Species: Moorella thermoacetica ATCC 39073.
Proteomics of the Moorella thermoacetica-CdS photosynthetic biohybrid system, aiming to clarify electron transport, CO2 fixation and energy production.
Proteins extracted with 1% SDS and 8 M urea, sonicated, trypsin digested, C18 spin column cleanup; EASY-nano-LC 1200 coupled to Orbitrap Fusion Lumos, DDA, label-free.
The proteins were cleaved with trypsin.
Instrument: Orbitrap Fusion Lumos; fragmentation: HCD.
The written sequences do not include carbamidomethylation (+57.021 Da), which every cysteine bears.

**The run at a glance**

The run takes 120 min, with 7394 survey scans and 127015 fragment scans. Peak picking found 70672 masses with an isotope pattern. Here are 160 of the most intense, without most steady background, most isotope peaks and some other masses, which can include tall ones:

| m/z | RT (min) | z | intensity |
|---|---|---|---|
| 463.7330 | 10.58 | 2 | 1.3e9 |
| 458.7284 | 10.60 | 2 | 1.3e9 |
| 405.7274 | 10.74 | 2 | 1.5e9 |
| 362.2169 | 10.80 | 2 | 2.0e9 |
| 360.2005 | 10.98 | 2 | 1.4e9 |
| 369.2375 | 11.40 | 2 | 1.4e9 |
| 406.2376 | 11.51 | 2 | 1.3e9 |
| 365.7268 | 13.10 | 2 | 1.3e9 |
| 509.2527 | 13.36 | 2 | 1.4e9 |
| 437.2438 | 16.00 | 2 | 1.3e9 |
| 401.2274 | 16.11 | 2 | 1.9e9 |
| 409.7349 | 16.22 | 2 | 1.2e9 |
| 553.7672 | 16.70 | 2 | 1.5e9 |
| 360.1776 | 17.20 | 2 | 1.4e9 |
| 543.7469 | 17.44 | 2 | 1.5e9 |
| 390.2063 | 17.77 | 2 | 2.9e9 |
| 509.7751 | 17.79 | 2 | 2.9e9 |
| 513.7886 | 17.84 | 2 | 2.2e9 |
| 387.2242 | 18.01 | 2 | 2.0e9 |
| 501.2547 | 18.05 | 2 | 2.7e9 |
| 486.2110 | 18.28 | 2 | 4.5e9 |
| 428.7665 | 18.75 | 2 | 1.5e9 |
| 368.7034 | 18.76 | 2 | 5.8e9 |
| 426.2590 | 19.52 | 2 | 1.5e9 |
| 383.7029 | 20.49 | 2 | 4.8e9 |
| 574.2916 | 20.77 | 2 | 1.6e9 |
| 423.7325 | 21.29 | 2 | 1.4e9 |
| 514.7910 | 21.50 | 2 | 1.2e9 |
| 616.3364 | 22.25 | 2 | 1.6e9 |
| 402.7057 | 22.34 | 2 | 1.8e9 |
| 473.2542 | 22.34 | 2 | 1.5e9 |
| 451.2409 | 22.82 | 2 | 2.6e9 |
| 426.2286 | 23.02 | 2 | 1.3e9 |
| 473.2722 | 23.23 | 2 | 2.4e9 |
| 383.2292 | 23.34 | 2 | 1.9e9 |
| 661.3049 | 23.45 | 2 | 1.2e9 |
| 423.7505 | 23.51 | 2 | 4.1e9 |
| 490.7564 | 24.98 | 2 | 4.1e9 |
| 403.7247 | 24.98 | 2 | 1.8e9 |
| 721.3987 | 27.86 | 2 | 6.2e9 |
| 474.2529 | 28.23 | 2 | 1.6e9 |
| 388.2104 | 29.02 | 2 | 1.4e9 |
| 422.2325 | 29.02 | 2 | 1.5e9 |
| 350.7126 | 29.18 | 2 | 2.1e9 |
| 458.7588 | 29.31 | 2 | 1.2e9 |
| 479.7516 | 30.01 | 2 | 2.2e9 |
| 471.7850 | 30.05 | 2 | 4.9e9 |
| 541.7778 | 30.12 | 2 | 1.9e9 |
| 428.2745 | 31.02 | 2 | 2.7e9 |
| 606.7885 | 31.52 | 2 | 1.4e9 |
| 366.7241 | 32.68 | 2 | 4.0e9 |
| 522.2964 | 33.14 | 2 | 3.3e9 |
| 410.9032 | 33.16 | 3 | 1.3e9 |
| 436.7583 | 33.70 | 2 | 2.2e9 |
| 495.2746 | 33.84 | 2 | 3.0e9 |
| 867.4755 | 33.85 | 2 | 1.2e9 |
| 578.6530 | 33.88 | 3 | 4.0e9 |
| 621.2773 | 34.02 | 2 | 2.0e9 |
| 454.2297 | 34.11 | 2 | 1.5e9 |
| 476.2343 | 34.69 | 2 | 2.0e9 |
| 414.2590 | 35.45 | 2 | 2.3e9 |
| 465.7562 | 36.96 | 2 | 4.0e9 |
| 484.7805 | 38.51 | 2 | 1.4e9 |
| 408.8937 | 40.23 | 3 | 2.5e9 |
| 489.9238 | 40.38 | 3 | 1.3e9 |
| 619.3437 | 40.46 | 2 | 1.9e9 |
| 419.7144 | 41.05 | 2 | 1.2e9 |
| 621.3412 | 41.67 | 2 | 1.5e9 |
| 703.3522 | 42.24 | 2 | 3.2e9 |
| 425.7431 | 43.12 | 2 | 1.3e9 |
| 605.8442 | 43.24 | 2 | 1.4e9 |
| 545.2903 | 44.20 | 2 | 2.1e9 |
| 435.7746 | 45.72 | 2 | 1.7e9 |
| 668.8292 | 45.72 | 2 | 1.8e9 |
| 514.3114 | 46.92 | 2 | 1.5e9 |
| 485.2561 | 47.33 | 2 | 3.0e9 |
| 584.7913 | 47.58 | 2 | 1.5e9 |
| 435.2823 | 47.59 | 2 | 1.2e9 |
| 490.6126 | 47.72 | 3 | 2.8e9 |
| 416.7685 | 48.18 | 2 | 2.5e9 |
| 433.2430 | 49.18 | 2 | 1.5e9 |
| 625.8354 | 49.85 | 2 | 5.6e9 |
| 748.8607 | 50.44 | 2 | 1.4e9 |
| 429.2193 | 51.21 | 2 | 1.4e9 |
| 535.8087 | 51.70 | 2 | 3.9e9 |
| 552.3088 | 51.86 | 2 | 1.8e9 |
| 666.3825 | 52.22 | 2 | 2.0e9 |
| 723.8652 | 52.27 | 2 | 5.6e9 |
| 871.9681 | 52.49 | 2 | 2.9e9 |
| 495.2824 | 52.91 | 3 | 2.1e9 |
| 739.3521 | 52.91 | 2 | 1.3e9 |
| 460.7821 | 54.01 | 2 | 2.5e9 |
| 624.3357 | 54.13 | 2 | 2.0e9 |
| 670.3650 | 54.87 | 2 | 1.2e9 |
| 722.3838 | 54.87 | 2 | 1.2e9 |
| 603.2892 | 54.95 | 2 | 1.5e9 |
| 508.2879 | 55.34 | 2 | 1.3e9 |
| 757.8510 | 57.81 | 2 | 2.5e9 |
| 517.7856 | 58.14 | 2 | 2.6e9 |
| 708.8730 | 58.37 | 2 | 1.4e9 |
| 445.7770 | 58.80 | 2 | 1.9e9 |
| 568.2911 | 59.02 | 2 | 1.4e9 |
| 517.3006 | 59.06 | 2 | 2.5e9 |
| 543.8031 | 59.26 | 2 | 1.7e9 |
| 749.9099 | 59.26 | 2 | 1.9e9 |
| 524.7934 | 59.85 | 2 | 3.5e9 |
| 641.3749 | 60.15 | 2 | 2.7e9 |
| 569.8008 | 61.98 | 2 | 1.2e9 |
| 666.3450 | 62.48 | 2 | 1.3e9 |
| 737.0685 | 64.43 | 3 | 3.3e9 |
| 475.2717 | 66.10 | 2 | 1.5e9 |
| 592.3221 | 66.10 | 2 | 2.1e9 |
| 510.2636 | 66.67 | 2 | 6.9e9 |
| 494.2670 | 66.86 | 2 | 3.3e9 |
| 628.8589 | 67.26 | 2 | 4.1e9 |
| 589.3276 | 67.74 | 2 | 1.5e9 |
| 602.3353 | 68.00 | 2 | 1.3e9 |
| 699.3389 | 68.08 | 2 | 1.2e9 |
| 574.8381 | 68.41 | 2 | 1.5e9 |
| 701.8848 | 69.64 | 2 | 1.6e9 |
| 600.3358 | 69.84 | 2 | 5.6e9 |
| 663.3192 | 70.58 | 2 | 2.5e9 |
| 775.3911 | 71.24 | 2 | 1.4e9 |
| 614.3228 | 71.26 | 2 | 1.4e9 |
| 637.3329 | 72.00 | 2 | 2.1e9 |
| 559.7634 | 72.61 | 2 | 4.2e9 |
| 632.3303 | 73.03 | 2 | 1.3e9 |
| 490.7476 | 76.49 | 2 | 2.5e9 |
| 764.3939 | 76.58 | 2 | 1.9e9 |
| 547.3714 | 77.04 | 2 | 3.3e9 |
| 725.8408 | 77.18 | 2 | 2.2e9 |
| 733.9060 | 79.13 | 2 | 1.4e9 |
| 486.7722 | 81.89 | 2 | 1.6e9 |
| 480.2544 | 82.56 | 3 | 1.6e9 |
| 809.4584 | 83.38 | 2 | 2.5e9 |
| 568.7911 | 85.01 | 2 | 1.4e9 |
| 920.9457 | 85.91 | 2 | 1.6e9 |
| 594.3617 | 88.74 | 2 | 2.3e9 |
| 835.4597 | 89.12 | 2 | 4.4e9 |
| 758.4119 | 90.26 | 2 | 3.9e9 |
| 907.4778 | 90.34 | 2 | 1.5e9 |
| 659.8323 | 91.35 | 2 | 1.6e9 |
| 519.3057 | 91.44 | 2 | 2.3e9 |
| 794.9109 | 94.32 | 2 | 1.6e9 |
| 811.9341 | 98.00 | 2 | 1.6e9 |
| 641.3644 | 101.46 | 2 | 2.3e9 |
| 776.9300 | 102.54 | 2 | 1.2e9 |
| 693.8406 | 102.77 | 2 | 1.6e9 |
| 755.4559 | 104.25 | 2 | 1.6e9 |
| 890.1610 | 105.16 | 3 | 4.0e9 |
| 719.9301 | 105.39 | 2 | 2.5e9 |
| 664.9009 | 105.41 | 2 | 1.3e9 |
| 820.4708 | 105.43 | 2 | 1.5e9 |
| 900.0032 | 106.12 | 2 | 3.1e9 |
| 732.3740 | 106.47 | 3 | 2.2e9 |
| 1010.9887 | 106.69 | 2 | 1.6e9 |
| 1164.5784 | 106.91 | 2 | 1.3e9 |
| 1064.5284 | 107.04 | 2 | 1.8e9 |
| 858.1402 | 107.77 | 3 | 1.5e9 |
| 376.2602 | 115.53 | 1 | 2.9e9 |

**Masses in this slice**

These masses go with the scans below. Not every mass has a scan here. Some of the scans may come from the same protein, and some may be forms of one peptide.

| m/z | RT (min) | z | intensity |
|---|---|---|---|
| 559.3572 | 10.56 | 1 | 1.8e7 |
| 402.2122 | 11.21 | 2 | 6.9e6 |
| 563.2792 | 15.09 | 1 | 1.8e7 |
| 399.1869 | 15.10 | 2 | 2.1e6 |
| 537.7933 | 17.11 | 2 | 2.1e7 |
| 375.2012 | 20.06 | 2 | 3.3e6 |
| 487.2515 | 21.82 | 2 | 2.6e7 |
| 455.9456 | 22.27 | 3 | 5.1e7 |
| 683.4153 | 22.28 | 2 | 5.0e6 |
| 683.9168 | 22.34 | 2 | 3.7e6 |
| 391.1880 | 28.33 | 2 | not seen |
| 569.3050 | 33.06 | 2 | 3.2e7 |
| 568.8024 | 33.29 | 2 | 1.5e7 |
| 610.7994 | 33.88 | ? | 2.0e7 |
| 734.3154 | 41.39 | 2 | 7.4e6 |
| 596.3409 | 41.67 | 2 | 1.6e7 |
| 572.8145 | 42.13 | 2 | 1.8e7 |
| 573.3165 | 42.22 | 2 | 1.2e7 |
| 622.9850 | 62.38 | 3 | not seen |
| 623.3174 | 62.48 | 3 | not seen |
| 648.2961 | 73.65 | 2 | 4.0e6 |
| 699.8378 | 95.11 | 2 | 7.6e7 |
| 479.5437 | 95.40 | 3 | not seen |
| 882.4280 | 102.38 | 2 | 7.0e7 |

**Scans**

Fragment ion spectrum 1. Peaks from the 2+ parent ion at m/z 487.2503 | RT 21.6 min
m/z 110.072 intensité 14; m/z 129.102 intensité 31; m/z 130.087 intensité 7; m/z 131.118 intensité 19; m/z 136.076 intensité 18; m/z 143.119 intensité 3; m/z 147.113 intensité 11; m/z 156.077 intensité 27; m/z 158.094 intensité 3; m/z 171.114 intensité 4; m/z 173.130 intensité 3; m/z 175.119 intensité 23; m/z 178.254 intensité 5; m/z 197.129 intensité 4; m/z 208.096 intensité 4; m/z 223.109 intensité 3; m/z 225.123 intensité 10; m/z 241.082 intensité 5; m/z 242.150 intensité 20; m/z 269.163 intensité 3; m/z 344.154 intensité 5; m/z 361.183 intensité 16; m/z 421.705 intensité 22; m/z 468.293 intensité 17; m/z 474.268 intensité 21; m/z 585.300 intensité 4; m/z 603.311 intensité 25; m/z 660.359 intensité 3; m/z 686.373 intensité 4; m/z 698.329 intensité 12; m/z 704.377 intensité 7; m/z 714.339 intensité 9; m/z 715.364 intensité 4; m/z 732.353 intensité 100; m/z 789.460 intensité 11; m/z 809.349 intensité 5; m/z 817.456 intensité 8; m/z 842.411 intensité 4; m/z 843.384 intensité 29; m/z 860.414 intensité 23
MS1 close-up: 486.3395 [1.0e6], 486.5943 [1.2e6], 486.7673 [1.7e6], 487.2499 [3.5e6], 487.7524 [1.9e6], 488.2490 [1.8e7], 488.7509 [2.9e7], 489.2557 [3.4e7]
Peptide call: LQEELGER 99%
Protein: Nucleoid-associated protein Moth_0028 (Moth_0028, Q2RMH1)
Marked peaks: 732.353 [y(6)], 843.384 [y(7)-NH3], 603.311 [y(5)], 175.119 [y(1)], 860.414 [y(7)], 421.705 [y(7)-H2O^2], 474.268 [y(4)], 242.150 [b(2)], 361.183 [y(3)], 225.123 [b(2)-NH3], 714.339 [y(6)-H2O], 344.154 [y(3)-NH3], 585.300 [y(5)-H2O], 171.114 [int(LG)], 143.119 [int(LG-CO)], 158.094 [y(1)-NH3]

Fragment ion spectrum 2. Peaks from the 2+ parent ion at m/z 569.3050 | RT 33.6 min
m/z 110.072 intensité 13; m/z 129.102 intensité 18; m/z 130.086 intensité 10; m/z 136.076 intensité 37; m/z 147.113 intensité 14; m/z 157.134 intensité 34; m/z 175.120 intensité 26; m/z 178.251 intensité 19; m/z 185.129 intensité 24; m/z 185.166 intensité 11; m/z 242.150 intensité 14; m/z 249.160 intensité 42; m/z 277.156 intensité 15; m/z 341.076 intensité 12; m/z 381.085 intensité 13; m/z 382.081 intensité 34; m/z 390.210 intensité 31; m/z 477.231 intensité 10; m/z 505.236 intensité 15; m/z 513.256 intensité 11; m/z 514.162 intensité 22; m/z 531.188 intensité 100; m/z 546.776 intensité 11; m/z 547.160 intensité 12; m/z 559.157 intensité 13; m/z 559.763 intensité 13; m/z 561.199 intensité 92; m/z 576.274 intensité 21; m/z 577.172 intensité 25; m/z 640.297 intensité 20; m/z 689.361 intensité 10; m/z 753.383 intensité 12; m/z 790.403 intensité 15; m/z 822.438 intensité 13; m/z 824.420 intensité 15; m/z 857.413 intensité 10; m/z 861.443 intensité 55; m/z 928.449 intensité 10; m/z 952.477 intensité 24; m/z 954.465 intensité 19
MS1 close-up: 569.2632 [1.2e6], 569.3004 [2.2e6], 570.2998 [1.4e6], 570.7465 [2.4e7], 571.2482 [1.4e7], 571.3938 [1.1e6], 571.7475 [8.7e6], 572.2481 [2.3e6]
Peptide call: LAGAALYAGDSK picked at isotope +1 99%
Protein: Uncharacterized protein (Moth_0830, Q2RK92)
Marked peaks: 136.076 [imm Y], 157.134 [a(2)], 185.129 [b(2)], 952.477 [y(10)], 640.297 [y(6)], 129.102 [y(1)-H2O], 824.420 [y(8)], 242.150 [b(3)], 147.113 [y(1)], 753.383 [y(7)], 477.231 [y(5)], 130.086 [y(1)-NH3]

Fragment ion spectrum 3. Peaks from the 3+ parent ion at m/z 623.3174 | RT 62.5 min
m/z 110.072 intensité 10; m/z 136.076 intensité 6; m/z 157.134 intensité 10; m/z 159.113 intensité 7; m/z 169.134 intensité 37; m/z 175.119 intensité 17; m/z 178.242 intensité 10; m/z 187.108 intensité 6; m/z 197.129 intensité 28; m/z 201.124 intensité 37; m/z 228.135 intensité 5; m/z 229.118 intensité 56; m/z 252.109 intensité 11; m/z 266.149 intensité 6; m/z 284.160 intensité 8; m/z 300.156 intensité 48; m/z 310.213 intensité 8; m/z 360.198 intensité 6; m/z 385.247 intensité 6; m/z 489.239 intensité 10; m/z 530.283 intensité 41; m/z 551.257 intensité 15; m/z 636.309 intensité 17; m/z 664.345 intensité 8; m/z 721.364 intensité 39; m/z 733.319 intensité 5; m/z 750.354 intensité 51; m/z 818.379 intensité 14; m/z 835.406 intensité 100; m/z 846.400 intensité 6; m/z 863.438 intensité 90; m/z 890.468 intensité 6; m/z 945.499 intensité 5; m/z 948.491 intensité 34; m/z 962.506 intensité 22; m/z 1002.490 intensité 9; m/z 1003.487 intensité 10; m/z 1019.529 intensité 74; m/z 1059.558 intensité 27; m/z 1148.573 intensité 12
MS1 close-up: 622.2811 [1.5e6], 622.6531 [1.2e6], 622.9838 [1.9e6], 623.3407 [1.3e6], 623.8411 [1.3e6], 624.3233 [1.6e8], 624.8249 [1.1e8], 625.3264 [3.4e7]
Peptide call: unidentified

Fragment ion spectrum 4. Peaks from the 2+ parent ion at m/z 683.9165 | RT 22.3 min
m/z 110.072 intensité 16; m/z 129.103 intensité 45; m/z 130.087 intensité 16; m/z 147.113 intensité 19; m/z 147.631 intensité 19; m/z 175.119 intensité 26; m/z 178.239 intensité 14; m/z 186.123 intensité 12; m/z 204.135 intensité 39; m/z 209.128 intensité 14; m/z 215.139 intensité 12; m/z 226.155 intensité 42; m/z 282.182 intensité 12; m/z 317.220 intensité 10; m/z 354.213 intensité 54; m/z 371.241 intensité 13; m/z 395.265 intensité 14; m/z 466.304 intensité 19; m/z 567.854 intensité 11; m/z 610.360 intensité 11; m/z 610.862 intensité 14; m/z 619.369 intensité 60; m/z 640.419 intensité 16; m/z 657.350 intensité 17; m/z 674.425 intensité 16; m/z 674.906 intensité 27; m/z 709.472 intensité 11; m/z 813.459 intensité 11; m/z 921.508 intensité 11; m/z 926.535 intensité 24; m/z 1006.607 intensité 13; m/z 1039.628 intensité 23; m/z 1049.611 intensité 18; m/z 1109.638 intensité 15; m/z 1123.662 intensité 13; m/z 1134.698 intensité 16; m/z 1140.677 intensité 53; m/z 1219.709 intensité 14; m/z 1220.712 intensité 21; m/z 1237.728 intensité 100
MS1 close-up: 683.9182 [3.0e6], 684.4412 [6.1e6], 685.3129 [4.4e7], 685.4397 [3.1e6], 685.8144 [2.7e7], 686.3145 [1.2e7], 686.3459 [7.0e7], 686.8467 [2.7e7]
Peptide call: KPTLLRPENIGK picked at isotope +1 99%
Protein: Purine phosphorylase, family 2 (Moth_1847, Q2RHE2)
Marked peaks: 1237.728 [y(11)], 619.369 [y(11)^2], 1140.677 [y(10)], 129.103 [y(1)-H2O], 226.155 [b(2)], 204.135 [y(2)], 674.906 [precursor-NH3^2], 926.535 [y(8)], 1039.628 [y(9)], 1220.712 [y(11)-NH3], 147.113 [y(1)], 1049.611 [b(9)], 657.350 [y(6)], 130.087 [y(1)-NH3], 610.862 [b(11)^2 M+1], 1219.709 [b(11)], 209.128 [b(2)-NH3], 215.139 [int(TL)], 186.123 [y(2)-H2O], 813.459 [y(7)], 709.472 [b(6)], 610.360 [b(11)^2], 317.220 [y(3)]

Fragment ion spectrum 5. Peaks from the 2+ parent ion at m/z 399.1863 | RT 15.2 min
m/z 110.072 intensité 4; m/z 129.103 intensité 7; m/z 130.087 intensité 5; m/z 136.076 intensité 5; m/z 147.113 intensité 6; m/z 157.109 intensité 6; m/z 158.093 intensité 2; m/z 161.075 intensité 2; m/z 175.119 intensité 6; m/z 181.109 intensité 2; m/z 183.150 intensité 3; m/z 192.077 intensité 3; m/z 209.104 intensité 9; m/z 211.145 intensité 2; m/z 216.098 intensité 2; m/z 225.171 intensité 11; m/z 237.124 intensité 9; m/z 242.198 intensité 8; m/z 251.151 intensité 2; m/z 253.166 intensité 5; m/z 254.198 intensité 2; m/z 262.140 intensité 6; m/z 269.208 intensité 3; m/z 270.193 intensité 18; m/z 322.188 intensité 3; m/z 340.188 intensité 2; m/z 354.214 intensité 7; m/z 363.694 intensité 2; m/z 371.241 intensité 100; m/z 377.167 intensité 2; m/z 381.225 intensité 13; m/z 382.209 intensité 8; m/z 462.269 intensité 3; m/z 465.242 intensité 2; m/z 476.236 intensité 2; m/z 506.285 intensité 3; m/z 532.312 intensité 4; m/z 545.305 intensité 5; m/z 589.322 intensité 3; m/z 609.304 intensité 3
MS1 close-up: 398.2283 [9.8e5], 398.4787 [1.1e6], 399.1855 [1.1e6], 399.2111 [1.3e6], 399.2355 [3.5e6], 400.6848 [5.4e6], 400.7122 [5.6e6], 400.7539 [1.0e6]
Peptide call: GMM[+15.9949]SSLR 90%
Protein: Uncharacterized protein (Moth_0830, Q2RK92)
Marked peaks: 270.193 [y(2)-H2O], 175.119 [y(1)], 157.109 [y(1)-H2O], 545.305 [y(5)-CH4SO], 462.269 [y(4)], 609.304 [y(5)], 158.093 [y(1)-NH3], 161.075 [a(2)]

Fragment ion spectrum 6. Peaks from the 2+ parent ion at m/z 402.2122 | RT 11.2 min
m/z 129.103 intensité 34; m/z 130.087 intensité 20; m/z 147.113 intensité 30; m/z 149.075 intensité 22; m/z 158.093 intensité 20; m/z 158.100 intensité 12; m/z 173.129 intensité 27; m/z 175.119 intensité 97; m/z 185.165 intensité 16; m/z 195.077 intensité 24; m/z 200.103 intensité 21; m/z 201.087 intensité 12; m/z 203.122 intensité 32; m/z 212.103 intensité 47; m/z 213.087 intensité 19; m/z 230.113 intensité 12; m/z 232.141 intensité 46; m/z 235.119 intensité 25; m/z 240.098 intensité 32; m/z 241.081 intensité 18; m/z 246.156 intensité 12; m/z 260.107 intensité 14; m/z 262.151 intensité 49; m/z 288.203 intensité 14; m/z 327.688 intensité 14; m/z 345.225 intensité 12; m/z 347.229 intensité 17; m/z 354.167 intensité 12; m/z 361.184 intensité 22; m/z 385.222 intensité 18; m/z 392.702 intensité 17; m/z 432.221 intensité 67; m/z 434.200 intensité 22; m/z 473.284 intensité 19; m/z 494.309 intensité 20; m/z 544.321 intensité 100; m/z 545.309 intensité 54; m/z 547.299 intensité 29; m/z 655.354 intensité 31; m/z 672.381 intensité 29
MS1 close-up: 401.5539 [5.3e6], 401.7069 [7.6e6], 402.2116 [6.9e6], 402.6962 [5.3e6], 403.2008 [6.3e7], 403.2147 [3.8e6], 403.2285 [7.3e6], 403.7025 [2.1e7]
Peptide call: MQAQVAR 99%
Protein: Nucleoid-associated protein Moth_0028 (Moth_0028, Q2RMH1)
Marked peaks: 544.321 [y(5)], 175.119 [y(1)], 655.354 [y(6)-NH3], 672.381 [y(6)], 158.093 [y(1)-NH3], 473.284 [y(4)], 260.107 [b(2)], 345.225 [y(3)], 246.156 [y(2)]

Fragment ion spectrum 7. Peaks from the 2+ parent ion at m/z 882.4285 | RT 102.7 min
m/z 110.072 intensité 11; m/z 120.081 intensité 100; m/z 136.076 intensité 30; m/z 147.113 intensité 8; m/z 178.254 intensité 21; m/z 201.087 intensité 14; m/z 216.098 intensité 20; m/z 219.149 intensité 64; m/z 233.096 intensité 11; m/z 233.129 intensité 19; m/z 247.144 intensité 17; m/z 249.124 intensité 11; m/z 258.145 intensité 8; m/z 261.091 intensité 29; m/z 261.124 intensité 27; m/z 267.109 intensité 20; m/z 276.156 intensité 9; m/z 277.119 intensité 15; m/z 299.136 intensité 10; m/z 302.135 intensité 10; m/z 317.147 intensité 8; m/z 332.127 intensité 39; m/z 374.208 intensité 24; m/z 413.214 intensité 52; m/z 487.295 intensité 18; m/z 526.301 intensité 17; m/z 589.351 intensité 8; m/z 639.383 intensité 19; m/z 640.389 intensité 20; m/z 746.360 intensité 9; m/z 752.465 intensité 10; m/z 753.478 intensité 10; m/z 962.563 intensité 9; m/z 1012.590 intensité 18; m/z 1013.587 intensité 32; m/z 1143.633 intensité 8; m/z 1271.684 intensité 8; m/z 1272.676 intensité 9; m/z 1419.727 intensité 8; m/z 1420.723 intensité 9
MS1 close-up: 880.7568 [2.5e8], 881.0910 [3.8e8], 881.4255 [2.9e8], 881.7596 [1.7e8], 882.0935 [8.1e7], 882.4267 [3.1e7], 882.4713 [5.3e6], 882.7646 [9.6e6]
Peptide call: GDYQGAIDQWQEILK 40%
Protein: Uncharacterized protein (Moth_0830, Q2RK92), if the peptide is right
Marked peaks: 136.076 [imm Y], 147.113 [y(1)]

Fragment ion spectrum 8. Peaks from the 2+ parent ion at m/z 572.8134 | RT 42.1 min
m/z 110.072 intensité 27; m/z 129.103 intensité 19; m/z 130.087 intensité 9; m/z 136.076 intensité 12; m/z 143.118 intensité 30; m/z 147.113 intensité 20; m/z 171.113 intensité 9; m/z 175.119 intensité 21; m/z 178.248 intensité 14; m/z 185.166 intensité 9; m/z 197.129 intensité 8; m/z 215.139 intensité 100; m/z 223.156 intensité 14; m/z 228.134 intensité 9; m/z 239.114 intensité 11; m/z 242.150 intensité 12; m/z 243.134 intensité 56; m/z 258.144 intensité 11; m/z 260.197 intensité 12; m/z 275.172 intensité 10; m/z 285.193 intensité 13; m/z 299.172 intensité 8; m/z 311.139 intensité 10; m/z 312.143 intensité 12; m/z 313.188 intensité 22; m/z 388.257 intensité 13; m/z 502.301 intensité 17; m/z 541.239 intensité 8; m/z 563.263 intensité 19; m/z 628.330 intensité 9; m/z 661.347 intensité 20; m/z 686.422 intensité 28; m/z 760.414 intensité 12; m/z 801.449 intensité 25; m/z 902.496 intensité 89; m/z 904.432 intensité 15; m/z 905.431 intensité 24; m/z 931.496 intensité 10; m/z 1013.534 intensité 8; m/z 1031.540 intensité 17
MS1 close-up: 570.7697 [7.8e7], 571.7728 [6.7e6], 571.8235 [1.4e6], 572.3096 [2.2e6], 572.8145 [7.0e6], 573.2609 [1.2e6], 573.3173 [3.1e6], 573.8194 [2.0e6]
Peptide call: LETDIANLQK 99%
Protein: Uncharacterized protein (Moth_0830, Q2RK92)
Marked peaks: 215.139 [a(2)], 902.496 [y(8)], 243.134 [b(2)], 686.422 [y(6)], 801.449 [y(7)], 147.113 [y(1)], 129.103 [y(1)-H2O], 1031.540 [y(9)], 502.301 [y(4)], 388.257 [y(3)], 242.150 [int(LQ)], 258.144 [y(2)-NH3], 275.172 [y(2)], 130.087 [y(1)-NH3], 228.134 [int(NL)], 299.172 [int(IAN)], 1013.534 [y(9)-H2O]

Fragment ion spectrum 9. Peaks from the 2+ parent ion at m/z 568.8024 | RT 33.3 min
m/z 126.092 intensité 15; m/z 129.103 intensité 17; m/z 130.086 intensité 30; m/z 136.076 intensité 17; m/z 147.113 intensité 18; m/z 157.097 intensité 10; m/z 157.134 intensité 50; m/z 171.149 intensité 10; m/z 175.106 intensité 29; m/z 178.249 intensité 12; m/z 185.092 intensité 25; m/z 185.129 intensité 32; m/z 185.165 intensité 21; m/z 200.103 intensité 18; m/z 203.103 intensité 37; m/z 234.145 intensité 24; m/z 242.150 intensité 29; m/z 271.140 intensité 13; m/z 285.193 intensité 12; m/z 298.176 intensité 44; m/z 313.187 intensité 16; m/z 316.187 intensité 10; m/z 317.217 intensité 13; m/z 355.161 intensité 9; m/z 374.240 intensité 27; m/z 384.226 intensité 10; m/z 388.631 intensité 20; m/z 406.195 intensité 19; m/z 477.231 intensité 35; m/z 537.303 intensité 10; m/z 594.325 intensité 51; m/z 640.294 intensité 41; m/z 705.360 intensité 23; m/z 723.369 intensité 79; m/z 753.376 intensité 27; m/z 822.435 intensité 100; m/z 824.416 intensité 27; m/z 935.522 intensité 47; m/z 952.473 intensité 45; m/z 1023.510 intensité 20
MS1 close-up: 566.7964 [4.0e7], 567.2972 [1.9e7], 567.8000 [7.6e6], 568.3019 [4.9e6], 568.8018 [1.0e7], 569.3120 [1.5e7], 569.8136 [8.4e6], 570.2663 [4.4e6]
Peptide call: LAGAALYAGDSK 99%
Protein: Uncharacterized protein (Moth_0830, Q2RK92)
Marked peaks: 157.134 [a(2)], 952.473 [y(10)], 640.294 [y(6)], 477.231 [y(5)], 185.129 [b(2)], 130.086 [y(1)-NH3], 242.150 [b(3)], 824.416 [y(8)], 753.376 [y(7)], 234.145 [y(2)], 1023.510 [y(11)], 406.195 [y(4)], 147.113 [y(1)], 200.103 [int(AGA)], 129.103 [y(1)-H2O], 136.076 [imm Y], 313.187 [b(4)], 271.140 [int(AGAA)], 285.193 [a(4)], 384.226 [b(5)]

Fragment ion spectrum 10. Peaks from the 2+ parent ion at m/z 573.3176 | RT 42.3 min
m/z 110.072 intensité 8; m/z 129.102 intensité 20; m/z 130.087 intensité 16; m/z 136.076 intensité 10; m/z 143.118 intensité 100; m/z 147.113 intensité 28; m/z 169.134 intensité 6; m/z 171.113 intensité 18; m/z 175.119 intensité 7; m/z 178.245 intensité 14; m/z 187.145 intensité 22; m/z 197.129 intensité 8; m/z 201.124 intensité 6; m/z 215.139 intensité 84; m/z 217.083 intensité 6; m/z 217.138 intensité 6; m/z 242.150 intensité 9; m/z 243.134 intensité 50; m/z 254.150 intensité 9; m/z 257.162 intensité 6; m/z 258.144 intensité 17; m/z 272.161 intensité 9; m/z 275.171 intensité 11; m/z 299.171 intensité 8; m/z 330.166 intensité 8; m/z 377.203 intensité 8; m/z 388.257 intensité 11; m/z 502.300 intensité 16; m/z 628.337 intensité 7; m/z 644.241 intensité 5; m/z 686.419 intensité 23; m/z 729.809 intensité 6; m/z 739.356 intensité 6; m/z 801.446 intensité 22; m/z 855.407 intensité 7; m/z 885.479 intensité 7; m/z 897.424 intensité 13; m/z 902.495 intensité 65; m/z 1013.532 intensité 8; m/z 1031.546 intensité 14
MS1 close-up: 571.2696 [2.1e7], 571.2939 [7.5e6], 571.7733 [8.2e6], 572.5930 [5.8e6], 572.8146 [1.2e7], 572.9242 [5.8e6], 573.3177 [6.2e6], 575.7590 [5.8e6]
Peptide call: LETDIANLQK picked at isotope +1 99%
Protein: Uncharacterized protein (Moth_0830, Q2RK92)
Marked peaks: 215.139 [a(2)], 902.495 [y(8)], 243.134 [b(2)], 147.113 [y(1)], 686.419 [y(6)], 801.446 [y(7)], 129.102 [y(1)-H2O], 258.144 [y(2)-NH3], 130.087 [y(1)-NH3], 502.300 [y(4)], 1031.546 [y(9)], 388.257 [y(3)], 275.171 [y(2)], 242.150 [int(LQ)], 330.166 [int(TDI)], 299.171 [int(IAN)], 1013.532 [y(9)-H2O], 217.083 [int(TD)], 257.162 [y(2)-H2O], 739.356 [b(7)-H2O]

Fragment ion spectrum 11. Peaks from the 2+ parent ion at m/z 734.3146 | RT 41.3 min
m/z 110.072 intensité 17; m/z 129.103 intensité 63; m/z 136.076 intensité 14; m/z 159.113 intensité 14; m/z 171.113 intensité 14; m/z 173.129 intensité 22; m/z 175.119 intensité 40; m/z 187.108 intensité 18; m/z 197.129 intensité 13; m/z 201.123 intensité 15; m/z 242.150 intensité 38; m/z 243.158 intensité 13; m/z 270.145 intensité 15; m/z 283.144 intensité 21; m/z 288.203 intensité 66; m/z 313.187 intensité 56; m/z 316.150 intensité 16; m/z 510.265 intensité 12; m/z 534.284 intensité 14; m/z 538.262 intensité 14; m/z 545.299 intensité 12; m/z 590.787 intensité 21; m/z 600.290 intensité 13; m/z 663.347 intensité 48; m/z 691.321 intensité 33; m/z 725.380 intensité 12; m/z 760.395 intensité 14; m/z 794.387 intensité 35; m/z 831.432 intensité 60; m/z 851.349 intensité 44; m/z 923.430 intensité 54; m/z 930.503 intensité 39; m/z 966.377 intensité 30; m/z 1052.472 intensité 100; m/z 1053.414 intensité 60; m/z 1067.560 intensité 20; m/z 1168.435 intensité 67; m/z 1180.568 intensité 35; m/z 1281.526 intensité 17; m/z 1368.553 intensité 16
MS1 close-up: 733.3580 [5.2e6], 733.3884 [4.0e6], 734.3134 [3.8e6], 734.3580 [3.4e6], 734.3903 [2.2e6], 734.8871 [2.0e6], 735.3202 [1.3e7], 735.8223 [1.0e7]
Peptide call: VSLDSDCGCADLR 99%
Protein: Purine phosphorylase, family 2 (Moth_1847, Q2RHE2)
Marked peaks: 1168.435 [y(10)], 288.203 [y(2)], 1053.414 [y(9)], 851.349 [y(7)], 175.119 [y(1)], 691.321 [y(6)], 966.377 [y(8)], 187.108 [b(2)], 1281.526 [y(11)], 1368.553 [y(12)], 316.150 [int(SLD)], 159.113 [a(2)]
Probable co-eluting peptide: ESIAHVASIAANER (2+, m/z 734.38): 538.262 [b(5)], 760.395 [y(7)], 831.432 [y(8)], 930.503 [y(9)], 1067.560 [y(10)]

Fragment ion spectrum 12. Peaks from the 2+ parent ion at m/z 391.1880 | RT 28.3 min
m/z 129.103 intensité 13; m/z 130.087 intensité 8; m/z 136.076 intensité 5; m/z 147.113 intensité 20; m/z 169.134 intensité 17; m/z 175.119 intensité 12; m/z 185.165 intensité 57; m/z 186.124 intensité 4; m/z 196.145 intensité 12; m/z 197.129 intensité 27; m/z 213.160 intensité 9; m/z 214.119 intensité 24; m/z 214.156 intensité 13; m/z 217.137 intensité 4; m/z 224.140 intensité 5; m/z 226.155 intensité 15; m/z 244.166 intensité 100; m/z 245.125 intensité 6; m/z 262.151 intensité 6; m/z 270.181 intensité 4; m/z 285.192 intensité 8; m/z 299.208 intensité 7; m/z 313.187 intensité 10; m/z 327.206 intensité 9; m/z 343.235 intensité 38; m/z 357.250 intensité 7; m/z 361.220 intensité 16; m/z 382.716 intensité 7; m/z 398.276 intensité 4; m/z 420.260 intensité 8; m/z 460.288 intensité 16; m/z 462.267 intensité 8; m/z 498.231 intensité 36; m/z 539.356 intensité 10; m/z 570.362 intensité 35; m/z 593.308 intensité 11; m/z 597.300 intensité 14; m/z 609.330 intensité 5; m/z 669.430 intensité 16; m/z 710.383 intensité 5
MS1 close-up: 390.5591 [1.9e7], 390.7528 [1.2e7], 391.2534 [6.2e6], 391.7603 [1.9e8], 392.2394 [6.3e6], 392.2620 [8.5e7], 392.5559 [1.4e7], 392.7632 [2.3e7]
Against scan 5, the neutral mass is about 16.00 Da lighter. The peaks in common include that scan's y(1) and y(4). Shifted by that mass: that scan's y(5) to 593.308.
Peptide call: GMMSSLR 90%
Protein: Uncharacterized protein (Moth_0830, Q2RK92)
Marked peaks: 175.119 [y(1)], 593.308 [y(5)], 462.267 [y(4)]
Probable co-eluting peptide: IVGGVIPK (2+, m/z 391.76): 147.113 [y(1)], 213.160 [b(2)], 244.166 [y(2)], 270.181 [b(3)], 357.250 [y(3)], 539.356 [b(6)], 570.362 [y(6)], 669.430 [y(7)]

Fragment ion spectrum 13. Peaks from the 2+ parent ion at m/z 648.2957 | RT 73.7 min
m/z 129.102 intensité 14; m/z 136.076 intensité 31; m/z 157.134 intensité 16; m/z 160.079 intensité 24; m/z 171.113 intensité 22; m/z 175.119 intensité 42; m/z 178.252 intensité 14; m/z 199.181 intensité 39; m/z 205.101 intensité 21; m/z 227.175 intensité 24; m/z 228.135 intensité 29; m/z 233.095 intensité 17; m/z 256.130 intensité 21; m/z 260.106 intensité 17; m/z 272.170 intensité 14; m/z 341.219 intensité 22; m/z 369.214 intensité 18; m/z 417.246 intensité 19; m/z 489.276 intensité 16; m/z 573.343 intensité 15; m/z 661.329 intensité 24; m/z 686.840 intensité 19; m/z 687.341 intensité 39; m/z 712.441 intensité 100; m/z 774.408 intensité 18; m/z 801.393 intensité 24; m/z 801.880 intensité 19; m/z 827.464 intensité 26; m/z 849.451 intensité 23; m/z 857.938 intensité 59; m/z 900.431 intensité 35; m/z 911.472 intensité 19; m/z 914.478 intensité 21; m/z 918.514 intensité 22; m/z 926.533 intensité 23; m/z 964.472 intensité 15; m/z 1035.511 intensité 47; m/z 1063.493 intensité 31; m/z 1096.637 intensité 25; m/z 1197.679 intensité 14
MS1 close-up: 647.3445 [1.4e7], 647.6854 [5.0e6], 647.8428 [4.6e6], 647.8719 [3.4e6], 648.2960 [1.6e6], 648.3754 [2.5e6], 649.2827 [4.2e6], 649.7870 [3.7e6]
Peptide call: MTYGMYLASMK 60%
Protein: Uncharacterized protein (Moth_0830, Q2RK92), if the peptide is right
Marked peaks: 900.431 [y(8)], 1063.493 [y(9)], 136.076 [imm Y], 205.101 [a(2)], 233.095 [b(2)], 129.102 [y(1)-H2O]
Probable co-eluting peptide: MQADFEGVLER (2+, m/z 647.81): 175.119 [y(1)], 260.106 [b(2)], 417.246 [y(3)], 849.451 [y(7)], 964.472 [y(8)], 1035.511 [y(9)]

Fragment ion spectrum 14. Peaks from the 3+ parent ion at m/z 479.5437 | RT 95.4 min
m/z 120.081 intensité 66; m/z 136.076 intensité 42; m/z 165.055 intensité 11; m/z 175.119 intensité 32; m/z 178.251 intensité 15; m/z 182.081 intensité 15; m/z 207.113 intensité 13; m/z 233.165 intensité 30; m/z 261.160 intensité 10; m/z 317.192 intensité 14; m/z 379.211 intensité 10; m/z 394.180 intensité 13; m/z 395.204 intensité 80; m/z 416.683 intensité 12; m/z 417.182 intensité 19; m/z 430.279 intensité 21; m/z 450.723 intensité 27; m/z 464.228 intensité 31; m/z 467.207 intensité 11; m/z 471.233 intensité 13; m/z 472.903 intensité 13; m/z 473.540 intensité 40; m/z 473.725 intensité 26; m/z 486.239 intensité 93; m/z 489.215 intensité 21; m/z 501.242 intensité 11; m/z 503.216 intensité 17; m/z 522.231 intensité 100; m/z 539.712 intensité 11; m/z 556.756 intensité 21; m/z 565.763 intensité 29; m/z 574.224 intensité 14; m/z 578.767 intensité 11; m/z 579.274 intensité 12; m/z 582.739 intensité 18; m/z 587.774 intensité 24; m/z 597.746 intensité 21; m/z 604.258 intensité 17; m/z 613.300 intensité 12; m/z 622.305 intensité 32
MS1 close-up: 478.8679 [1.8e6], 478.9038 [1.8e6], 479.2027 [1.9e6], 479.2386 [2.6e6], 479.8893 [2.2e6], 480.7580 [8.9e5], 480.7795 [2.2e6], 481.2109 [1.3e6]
Peptide call: no peptide assigned

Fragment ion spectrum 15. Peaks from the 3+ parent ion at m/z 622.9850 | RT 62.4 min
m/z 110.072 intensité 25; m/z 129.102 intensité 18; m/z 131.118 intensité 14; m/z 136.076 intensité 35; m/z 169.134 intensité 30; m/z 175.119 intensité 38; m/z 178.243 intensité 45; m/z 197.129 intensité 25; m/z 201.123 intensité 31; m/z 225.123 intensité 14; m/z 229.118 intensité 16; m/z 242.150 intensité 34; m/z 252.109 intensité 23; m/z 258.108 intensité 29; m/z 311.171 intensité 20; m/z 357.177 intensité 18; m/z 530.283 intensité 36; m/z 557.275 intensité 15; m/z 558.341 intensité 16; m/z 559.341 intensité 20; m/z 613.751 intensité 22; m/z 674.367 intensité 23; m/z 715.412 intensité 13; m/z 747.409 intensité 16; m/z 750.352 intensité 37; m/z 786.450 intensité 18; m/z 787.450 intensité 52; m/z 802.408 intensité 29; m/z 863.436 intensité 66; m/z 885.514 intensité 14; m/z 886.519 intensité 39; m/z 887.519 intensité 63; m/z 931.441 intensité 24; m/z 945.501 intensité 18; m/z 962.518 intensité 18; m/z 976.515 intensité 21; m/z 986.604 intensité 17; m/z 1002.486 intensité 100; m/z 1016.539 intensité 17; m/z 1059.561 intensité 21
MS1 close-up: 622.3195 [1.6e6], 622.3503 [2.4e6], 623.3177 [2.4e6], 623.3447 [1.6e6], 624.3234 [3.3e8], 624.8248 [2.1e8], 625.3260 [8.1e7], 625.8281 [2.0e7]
Peptide call: HNPDKDLATQVQEMIK 60%
Protein: Uncharacterized protein (Moth_0830, Q2RK92), if the peptide is right
Marked peaks: 110.072 [imm H], 252.109 [b(2)], 976.515 [y(8)], 129.102 [y(1)-H2O], 747.409 [y(6)]

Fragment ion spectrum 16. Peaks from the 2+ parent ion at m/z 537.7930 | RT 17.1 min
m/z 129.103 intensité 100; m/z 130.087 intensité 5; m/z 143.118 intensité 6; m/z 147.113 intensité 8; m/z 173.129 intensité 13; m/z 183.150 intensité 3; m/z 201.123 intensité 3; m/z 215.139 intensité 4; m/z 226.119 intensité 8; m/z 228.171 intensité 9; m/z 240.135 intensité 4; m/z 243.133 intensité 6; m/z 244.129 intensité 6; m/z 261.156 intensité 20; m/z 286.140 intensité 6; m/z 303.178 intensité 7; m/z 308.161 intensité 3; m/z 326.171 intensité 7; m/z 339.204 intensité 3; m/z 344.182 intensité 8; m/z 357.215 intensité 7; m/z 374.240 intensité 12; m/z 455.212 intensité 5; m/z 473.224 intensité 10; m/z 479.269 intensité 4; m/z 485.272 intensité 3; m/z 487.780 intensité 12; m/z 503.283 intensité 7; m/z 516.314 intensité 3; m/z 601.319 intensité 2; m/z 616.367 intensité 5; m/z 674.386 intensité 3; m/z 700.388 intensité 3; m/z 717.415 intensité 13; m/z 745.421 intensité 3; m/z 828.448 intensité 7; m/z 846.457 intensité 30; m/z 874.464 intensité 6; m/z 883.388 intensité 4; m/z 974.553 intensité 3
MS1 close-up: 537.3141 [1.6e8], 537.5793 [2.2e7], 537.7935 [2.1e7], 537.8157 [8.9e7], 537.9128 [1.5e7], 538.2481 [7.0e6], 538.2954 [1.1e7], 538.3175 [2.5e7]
Peptide call: TVEASAGGGVVK 90%
Protein: Nucleoid-associated protein Moth_0028 (Moth_0028, Q2RMH1)
Marked peaks: 129.103 [y(1)-H2O], 173.129 [a(2)], 147.113 [y(1)], 874.464 [y(10)], 130.087 [y(1)-NH3], 201.123 [b(2)], 674.386 [y(8)], 745.421 [y(9)], 516.314 [y(6)]
Probable co-eluting peptide: VKETLEINK (2+, m/z 537.31): 228.171 [b(2)], 261.156 [y(2)], 357.215 [b(3)], 374.240 [y(3)], 503.283 [y(4)], 616.367 [y(5)], 700.388 [b(6)], 717.415 [y(6)], 846.457 [y(7)], 974.553 [y(8)]

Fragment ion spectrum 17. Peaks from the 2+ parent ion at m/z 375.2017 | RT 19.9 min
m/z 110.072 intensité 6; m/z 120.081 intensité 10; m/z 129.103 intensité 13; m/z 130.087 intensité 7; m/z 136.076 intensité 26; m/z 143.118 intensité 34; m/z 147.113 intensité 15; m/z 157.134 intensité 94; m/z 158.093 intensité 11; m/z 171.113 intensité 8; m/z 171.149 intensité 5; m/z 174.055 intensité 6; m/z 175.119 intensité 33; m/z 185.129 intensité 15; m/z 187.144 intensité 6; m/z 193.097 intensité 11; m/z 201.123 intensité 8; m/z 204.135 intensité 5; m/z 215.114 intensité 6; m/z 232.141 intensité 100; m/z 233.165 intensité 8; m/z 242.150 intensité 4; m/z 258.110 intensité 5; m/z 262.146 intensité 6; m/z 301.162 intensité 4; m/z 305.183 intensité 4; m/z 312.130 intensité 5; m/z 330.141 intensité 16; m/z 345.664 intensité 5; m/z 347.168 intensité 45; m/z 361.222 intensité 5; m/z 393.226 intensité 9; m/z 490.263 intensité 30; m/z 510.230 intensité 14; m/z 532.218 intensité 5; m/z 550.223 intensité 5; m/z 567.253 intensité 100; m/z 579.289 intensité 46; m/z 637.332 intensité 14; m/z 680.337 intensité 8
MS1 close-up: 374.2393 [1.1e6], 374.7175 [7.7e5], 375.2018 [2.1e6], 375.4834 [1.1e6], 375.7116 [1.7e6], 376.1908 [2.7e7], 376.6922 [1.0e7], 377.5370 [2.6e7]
Peptide call: unknown

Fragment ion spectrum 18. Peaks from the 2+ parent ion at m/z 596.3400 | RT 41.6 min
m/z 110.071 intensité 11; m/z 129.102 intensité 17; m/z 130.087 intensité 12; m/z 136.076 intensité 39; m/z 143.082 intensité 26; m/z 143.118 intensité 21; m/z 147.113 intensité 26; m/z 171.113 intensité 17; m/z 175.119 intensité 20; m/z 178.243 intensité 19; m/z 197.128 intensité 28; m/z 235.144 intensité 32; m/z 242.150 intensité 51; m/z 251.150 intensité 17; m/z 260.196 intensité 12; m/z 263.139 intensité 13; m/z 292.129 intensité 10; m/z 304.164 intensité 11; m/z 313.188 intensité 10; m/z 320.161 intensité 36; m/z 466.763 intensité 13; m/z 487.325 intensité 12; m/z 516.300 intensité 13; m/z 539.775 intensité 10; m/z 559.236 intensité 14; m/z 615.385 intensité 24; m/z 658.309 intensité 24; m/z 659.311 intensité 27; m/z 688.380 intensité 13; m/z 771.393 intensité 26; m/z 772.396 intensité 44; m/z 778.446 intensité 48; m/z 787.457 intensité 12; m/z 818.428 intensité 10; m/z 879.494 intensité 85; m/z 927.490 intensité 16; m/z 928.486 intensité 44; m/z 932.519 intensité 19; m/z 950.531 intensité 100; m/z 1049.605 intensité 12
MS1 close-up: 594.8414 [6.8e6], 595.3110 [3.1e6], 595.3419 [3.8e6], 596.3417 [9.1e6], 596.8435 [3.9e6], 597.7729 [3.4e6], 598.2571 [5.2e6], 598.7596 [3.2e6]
Peptide call: AAVATYQQVLK 99%
Protein: Uncharacterized protein (Moth_0830, Q2RK92)
Marked peaks: 950.531 [y(8)], 879.494 [y(7)], 242.150 [b(3)], 778.446 [y(6)], 136.076 [imm Y], 143.082 [b(2)], 147.113 [y(1)], 615.385 [y(5)], 143.118 [int(AV-CO)], 932.519 [y(8)-H2O], 171.113 [int(AV)], 129.102 [y(1)-H2O], 466.763 [y(8)-H2O^2], 516.300 [y(9)-H2O^2], 1049.605 [y(9)], 487.325 [y(4)], 260.196 [y(2)], 130.087 [y(1)-NH3], 292.129 [int(YQ)], 313.188 [b(4)]

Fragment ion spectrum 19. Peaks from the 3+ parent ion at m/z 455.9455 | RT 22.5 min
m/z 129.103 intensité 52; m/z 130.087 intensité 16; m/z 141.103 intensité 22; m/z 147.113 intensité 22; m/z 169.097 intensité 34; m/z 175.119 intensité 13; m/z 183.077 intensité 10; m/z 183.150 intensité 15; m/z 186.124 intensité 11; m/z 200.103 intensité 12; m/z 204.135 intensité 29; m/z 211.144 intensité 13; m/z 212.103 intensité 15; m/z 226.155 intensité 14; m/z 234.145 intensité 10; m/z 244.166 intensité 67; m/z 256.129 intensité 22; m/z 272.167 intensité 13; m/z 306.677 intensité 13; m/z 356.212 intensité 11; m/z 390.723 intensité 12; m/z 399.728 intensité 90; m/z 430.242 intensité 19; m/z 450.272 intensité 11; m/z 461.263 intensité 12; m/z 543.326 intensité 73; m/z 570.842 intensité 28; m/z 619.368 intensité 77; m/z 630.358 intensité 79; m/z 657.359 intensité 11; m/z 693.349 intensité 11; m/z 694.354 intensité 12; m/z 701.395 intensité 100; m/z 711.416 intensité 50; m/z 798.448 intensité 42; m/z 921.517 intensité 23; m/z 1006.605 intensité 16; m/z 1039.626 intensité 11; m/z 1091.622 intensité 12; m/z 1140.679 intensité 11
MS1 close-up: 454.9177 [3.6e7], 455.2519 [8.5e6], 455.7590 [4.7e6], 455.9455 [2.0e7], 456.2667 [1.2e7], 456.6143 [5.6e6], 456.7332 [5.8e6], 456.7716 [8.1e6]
Peptide call: KPTLLRPENIGK 99%
Protein: Purine phosphorylase, family 2 (Moth_1847, Q2RHE2)
Marked peaks: 619.368 [y(11)^2], 129.103 [y(1)-H2O], 204.135 [y(2)], 570.842 [y(10)^2], 147.113 [y(1)], 130.087 [y(1)-NH3], 226.155 [b(2)], 1140.679 [y(10)], 1039.626 [y(9)], 186.124 [y(2)-H2O], 450.272 [precursor-NH3^3], 657.359 [y(6)]
Probable co-eluting peptide: LPASPATVR (2+, m/z 456.27): 175.119 [y(1)], 211.144 [b(2)], 543.326 [y(5)], 630.358 [y(6)], 701.395 [y(7)], 798.448 [y(8)]

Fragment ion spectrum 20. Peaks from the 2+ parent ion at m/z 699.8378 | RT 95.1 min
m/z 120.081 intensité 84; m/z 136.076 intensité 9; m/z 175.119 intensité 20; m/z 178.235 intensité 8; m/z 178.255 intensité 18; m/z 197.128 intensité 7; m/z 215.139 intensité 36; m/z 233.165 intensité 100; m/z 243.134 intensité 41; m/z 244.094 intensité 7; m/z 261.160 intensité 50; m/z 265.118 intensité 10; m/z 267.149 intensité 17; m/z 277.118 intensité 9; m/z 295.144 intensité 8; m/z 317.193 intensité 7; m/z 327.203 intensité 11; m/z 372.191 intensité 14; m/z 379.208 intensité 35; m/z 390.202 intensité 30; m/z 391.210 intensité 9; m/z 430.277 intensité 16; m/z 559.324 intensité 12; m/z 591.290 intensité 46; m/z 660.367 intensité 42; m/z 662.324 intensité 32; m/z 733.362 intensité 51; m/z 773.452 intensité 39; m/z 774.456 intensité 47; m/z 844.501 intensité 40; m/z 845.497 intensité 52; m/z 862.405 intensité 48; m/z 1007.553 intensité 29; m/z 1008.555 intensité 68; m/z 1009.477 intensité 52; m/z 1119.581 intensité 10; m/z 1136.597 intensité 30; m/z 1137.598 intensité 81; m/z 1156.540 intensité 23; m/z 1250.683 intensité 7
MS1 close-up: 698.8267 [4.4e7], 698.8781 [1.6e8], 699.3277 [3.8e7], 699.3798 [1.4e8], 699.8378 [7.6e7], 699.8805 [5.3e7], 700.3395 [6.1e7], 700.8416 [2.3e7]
Peptide call: ELFFEAAPDFGR 99%
Protein: Purine phosphorylase, family 2 (Moth_1847, Q2RHE2)
Marked peaks: 120.081 [imm F], 1009.477 [y(9)], 733.362 [y(7)], 862.405 [y(8)], 591.290 [y(5)], 243.134 [b(2)], 215.139 [a(2)], 379.208 [y(3)], 662.324 [y(6)], 390.202 [b(3)], 1156.540 [y(10)], 175.119 [y(1)], 267.149 [int(FF-CO)], 372.191 [b(3)-H2O], 277.118 [int(FE)], 295.144 [int(FF)]
Probable co-eluting peptide: FLEYALTELAAR (2+, m/z 698.88): 261.160 [b(2)], 317.193 [y(3)], 430.277 [y(4)], 660.367 [y(6)], 773.452 [y(7)], 1007.553 [y(9)], 1136.597 [y(10)]

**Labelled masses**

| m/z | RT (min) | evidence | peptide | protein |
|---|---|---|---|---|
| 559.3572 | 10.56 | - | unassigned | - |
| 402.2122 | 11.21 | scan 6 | MQAQVAR | Moth_0028 |
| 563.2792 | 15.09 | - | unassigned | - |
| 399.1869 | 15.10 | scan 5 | GMM[+15.9949]SSLR | Uncharacterized protein (Q2RK92) |
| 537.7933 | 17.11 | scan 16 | TVEASAGGGVVK | Moth_0028 |
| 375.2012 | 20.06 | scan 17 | unassigned | - |
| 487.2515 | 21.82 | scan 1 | LQEELGER | Moth_0028 |
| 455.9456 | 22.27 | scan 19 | KPTLLRPENIGK | Purine phosphorylase, family 2 (Q2RHE2) |
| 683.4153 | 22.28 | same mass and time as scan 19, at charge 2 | KPTLLRPENIGK | Purine phosphorylase, family 2 (Q2RHE2) |
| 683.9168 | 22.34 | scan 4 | KPTLLRPENIGK picked at isotope +1 | Purine phosphorylase, family 2 (Q2RHE2) |
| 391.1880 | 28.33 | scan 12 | GMMSSLR | Uncharacterized protein (Q2RK92) |
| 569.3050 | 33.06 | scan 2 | LAGAALYAGDSK picked at isotope +1 | Uncharacterized protein (Q2RK92) |
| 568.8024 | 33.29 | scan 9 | LAGAALYAGDSK | Uncharacterized protein (Q2RK92) |
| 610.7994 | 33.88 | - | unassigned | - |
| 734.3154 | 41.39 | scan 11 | VSLDSDCGCADLR | Purine phosphorylase, family 2 (Q2RHE2) |
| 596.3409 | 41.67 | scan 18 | AAVATYQQVLK | Uncharacterized protein (Q2RK92) |
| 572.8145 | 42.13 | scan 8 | LETDIANLQK | Uncharacterized protein (Q2RK92) |
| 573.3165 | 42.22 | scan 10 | LETDIANLQK picked at isotope +1 | Uncharacterized protein (Q2RK92) |
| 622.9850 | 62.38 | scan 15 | HNPDKDLATQVQEMIK (uncertain) | Uncharacterized protein (Q2RK92), if the peptide is right |
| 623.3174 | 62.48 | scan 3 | unassigned | - |
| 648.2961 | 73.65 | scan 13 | MTYGMYLASMK (uncertain) | Uncharacterized protein (Q2RK92), if the peptide is right |
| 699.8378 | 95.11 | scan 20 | ELFFEAAPDFGR | Purine phosphorylase, family 2 (Q2RHE2) |
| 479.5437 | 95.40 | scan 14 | unassigned | - |
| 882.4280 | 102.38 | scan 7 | GDYQGAIDQWQEILK (only a guess) | Uncharacterized protein (Q2RK92), if the peptide is right |

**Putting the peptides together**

- Scans 1, 6 and 16: 3 peptides of Nucleoid-associated protein Moth_0028 (Moth_0028, Q2RMH1). These scans cover residues 16-42 of its 104 residues.
- Scans 2, 5, 8, 9, 10, 12 and 18: 4 peptides of Uncharacterized protein (Moth_0830, Q2RK92). These scans cover residues 2-8, 73-82, 124-134 and 146-157 of its 251 residues. Scans 7, 13 and 15 may belong here too.
- Scans 4, 11, 19 and 20: 3 peptides of Purine phosphorylase, family 2 (Moth_1847, Q2RHE2). These scans cover residues 236-247 and 256-280 of its 283 residues.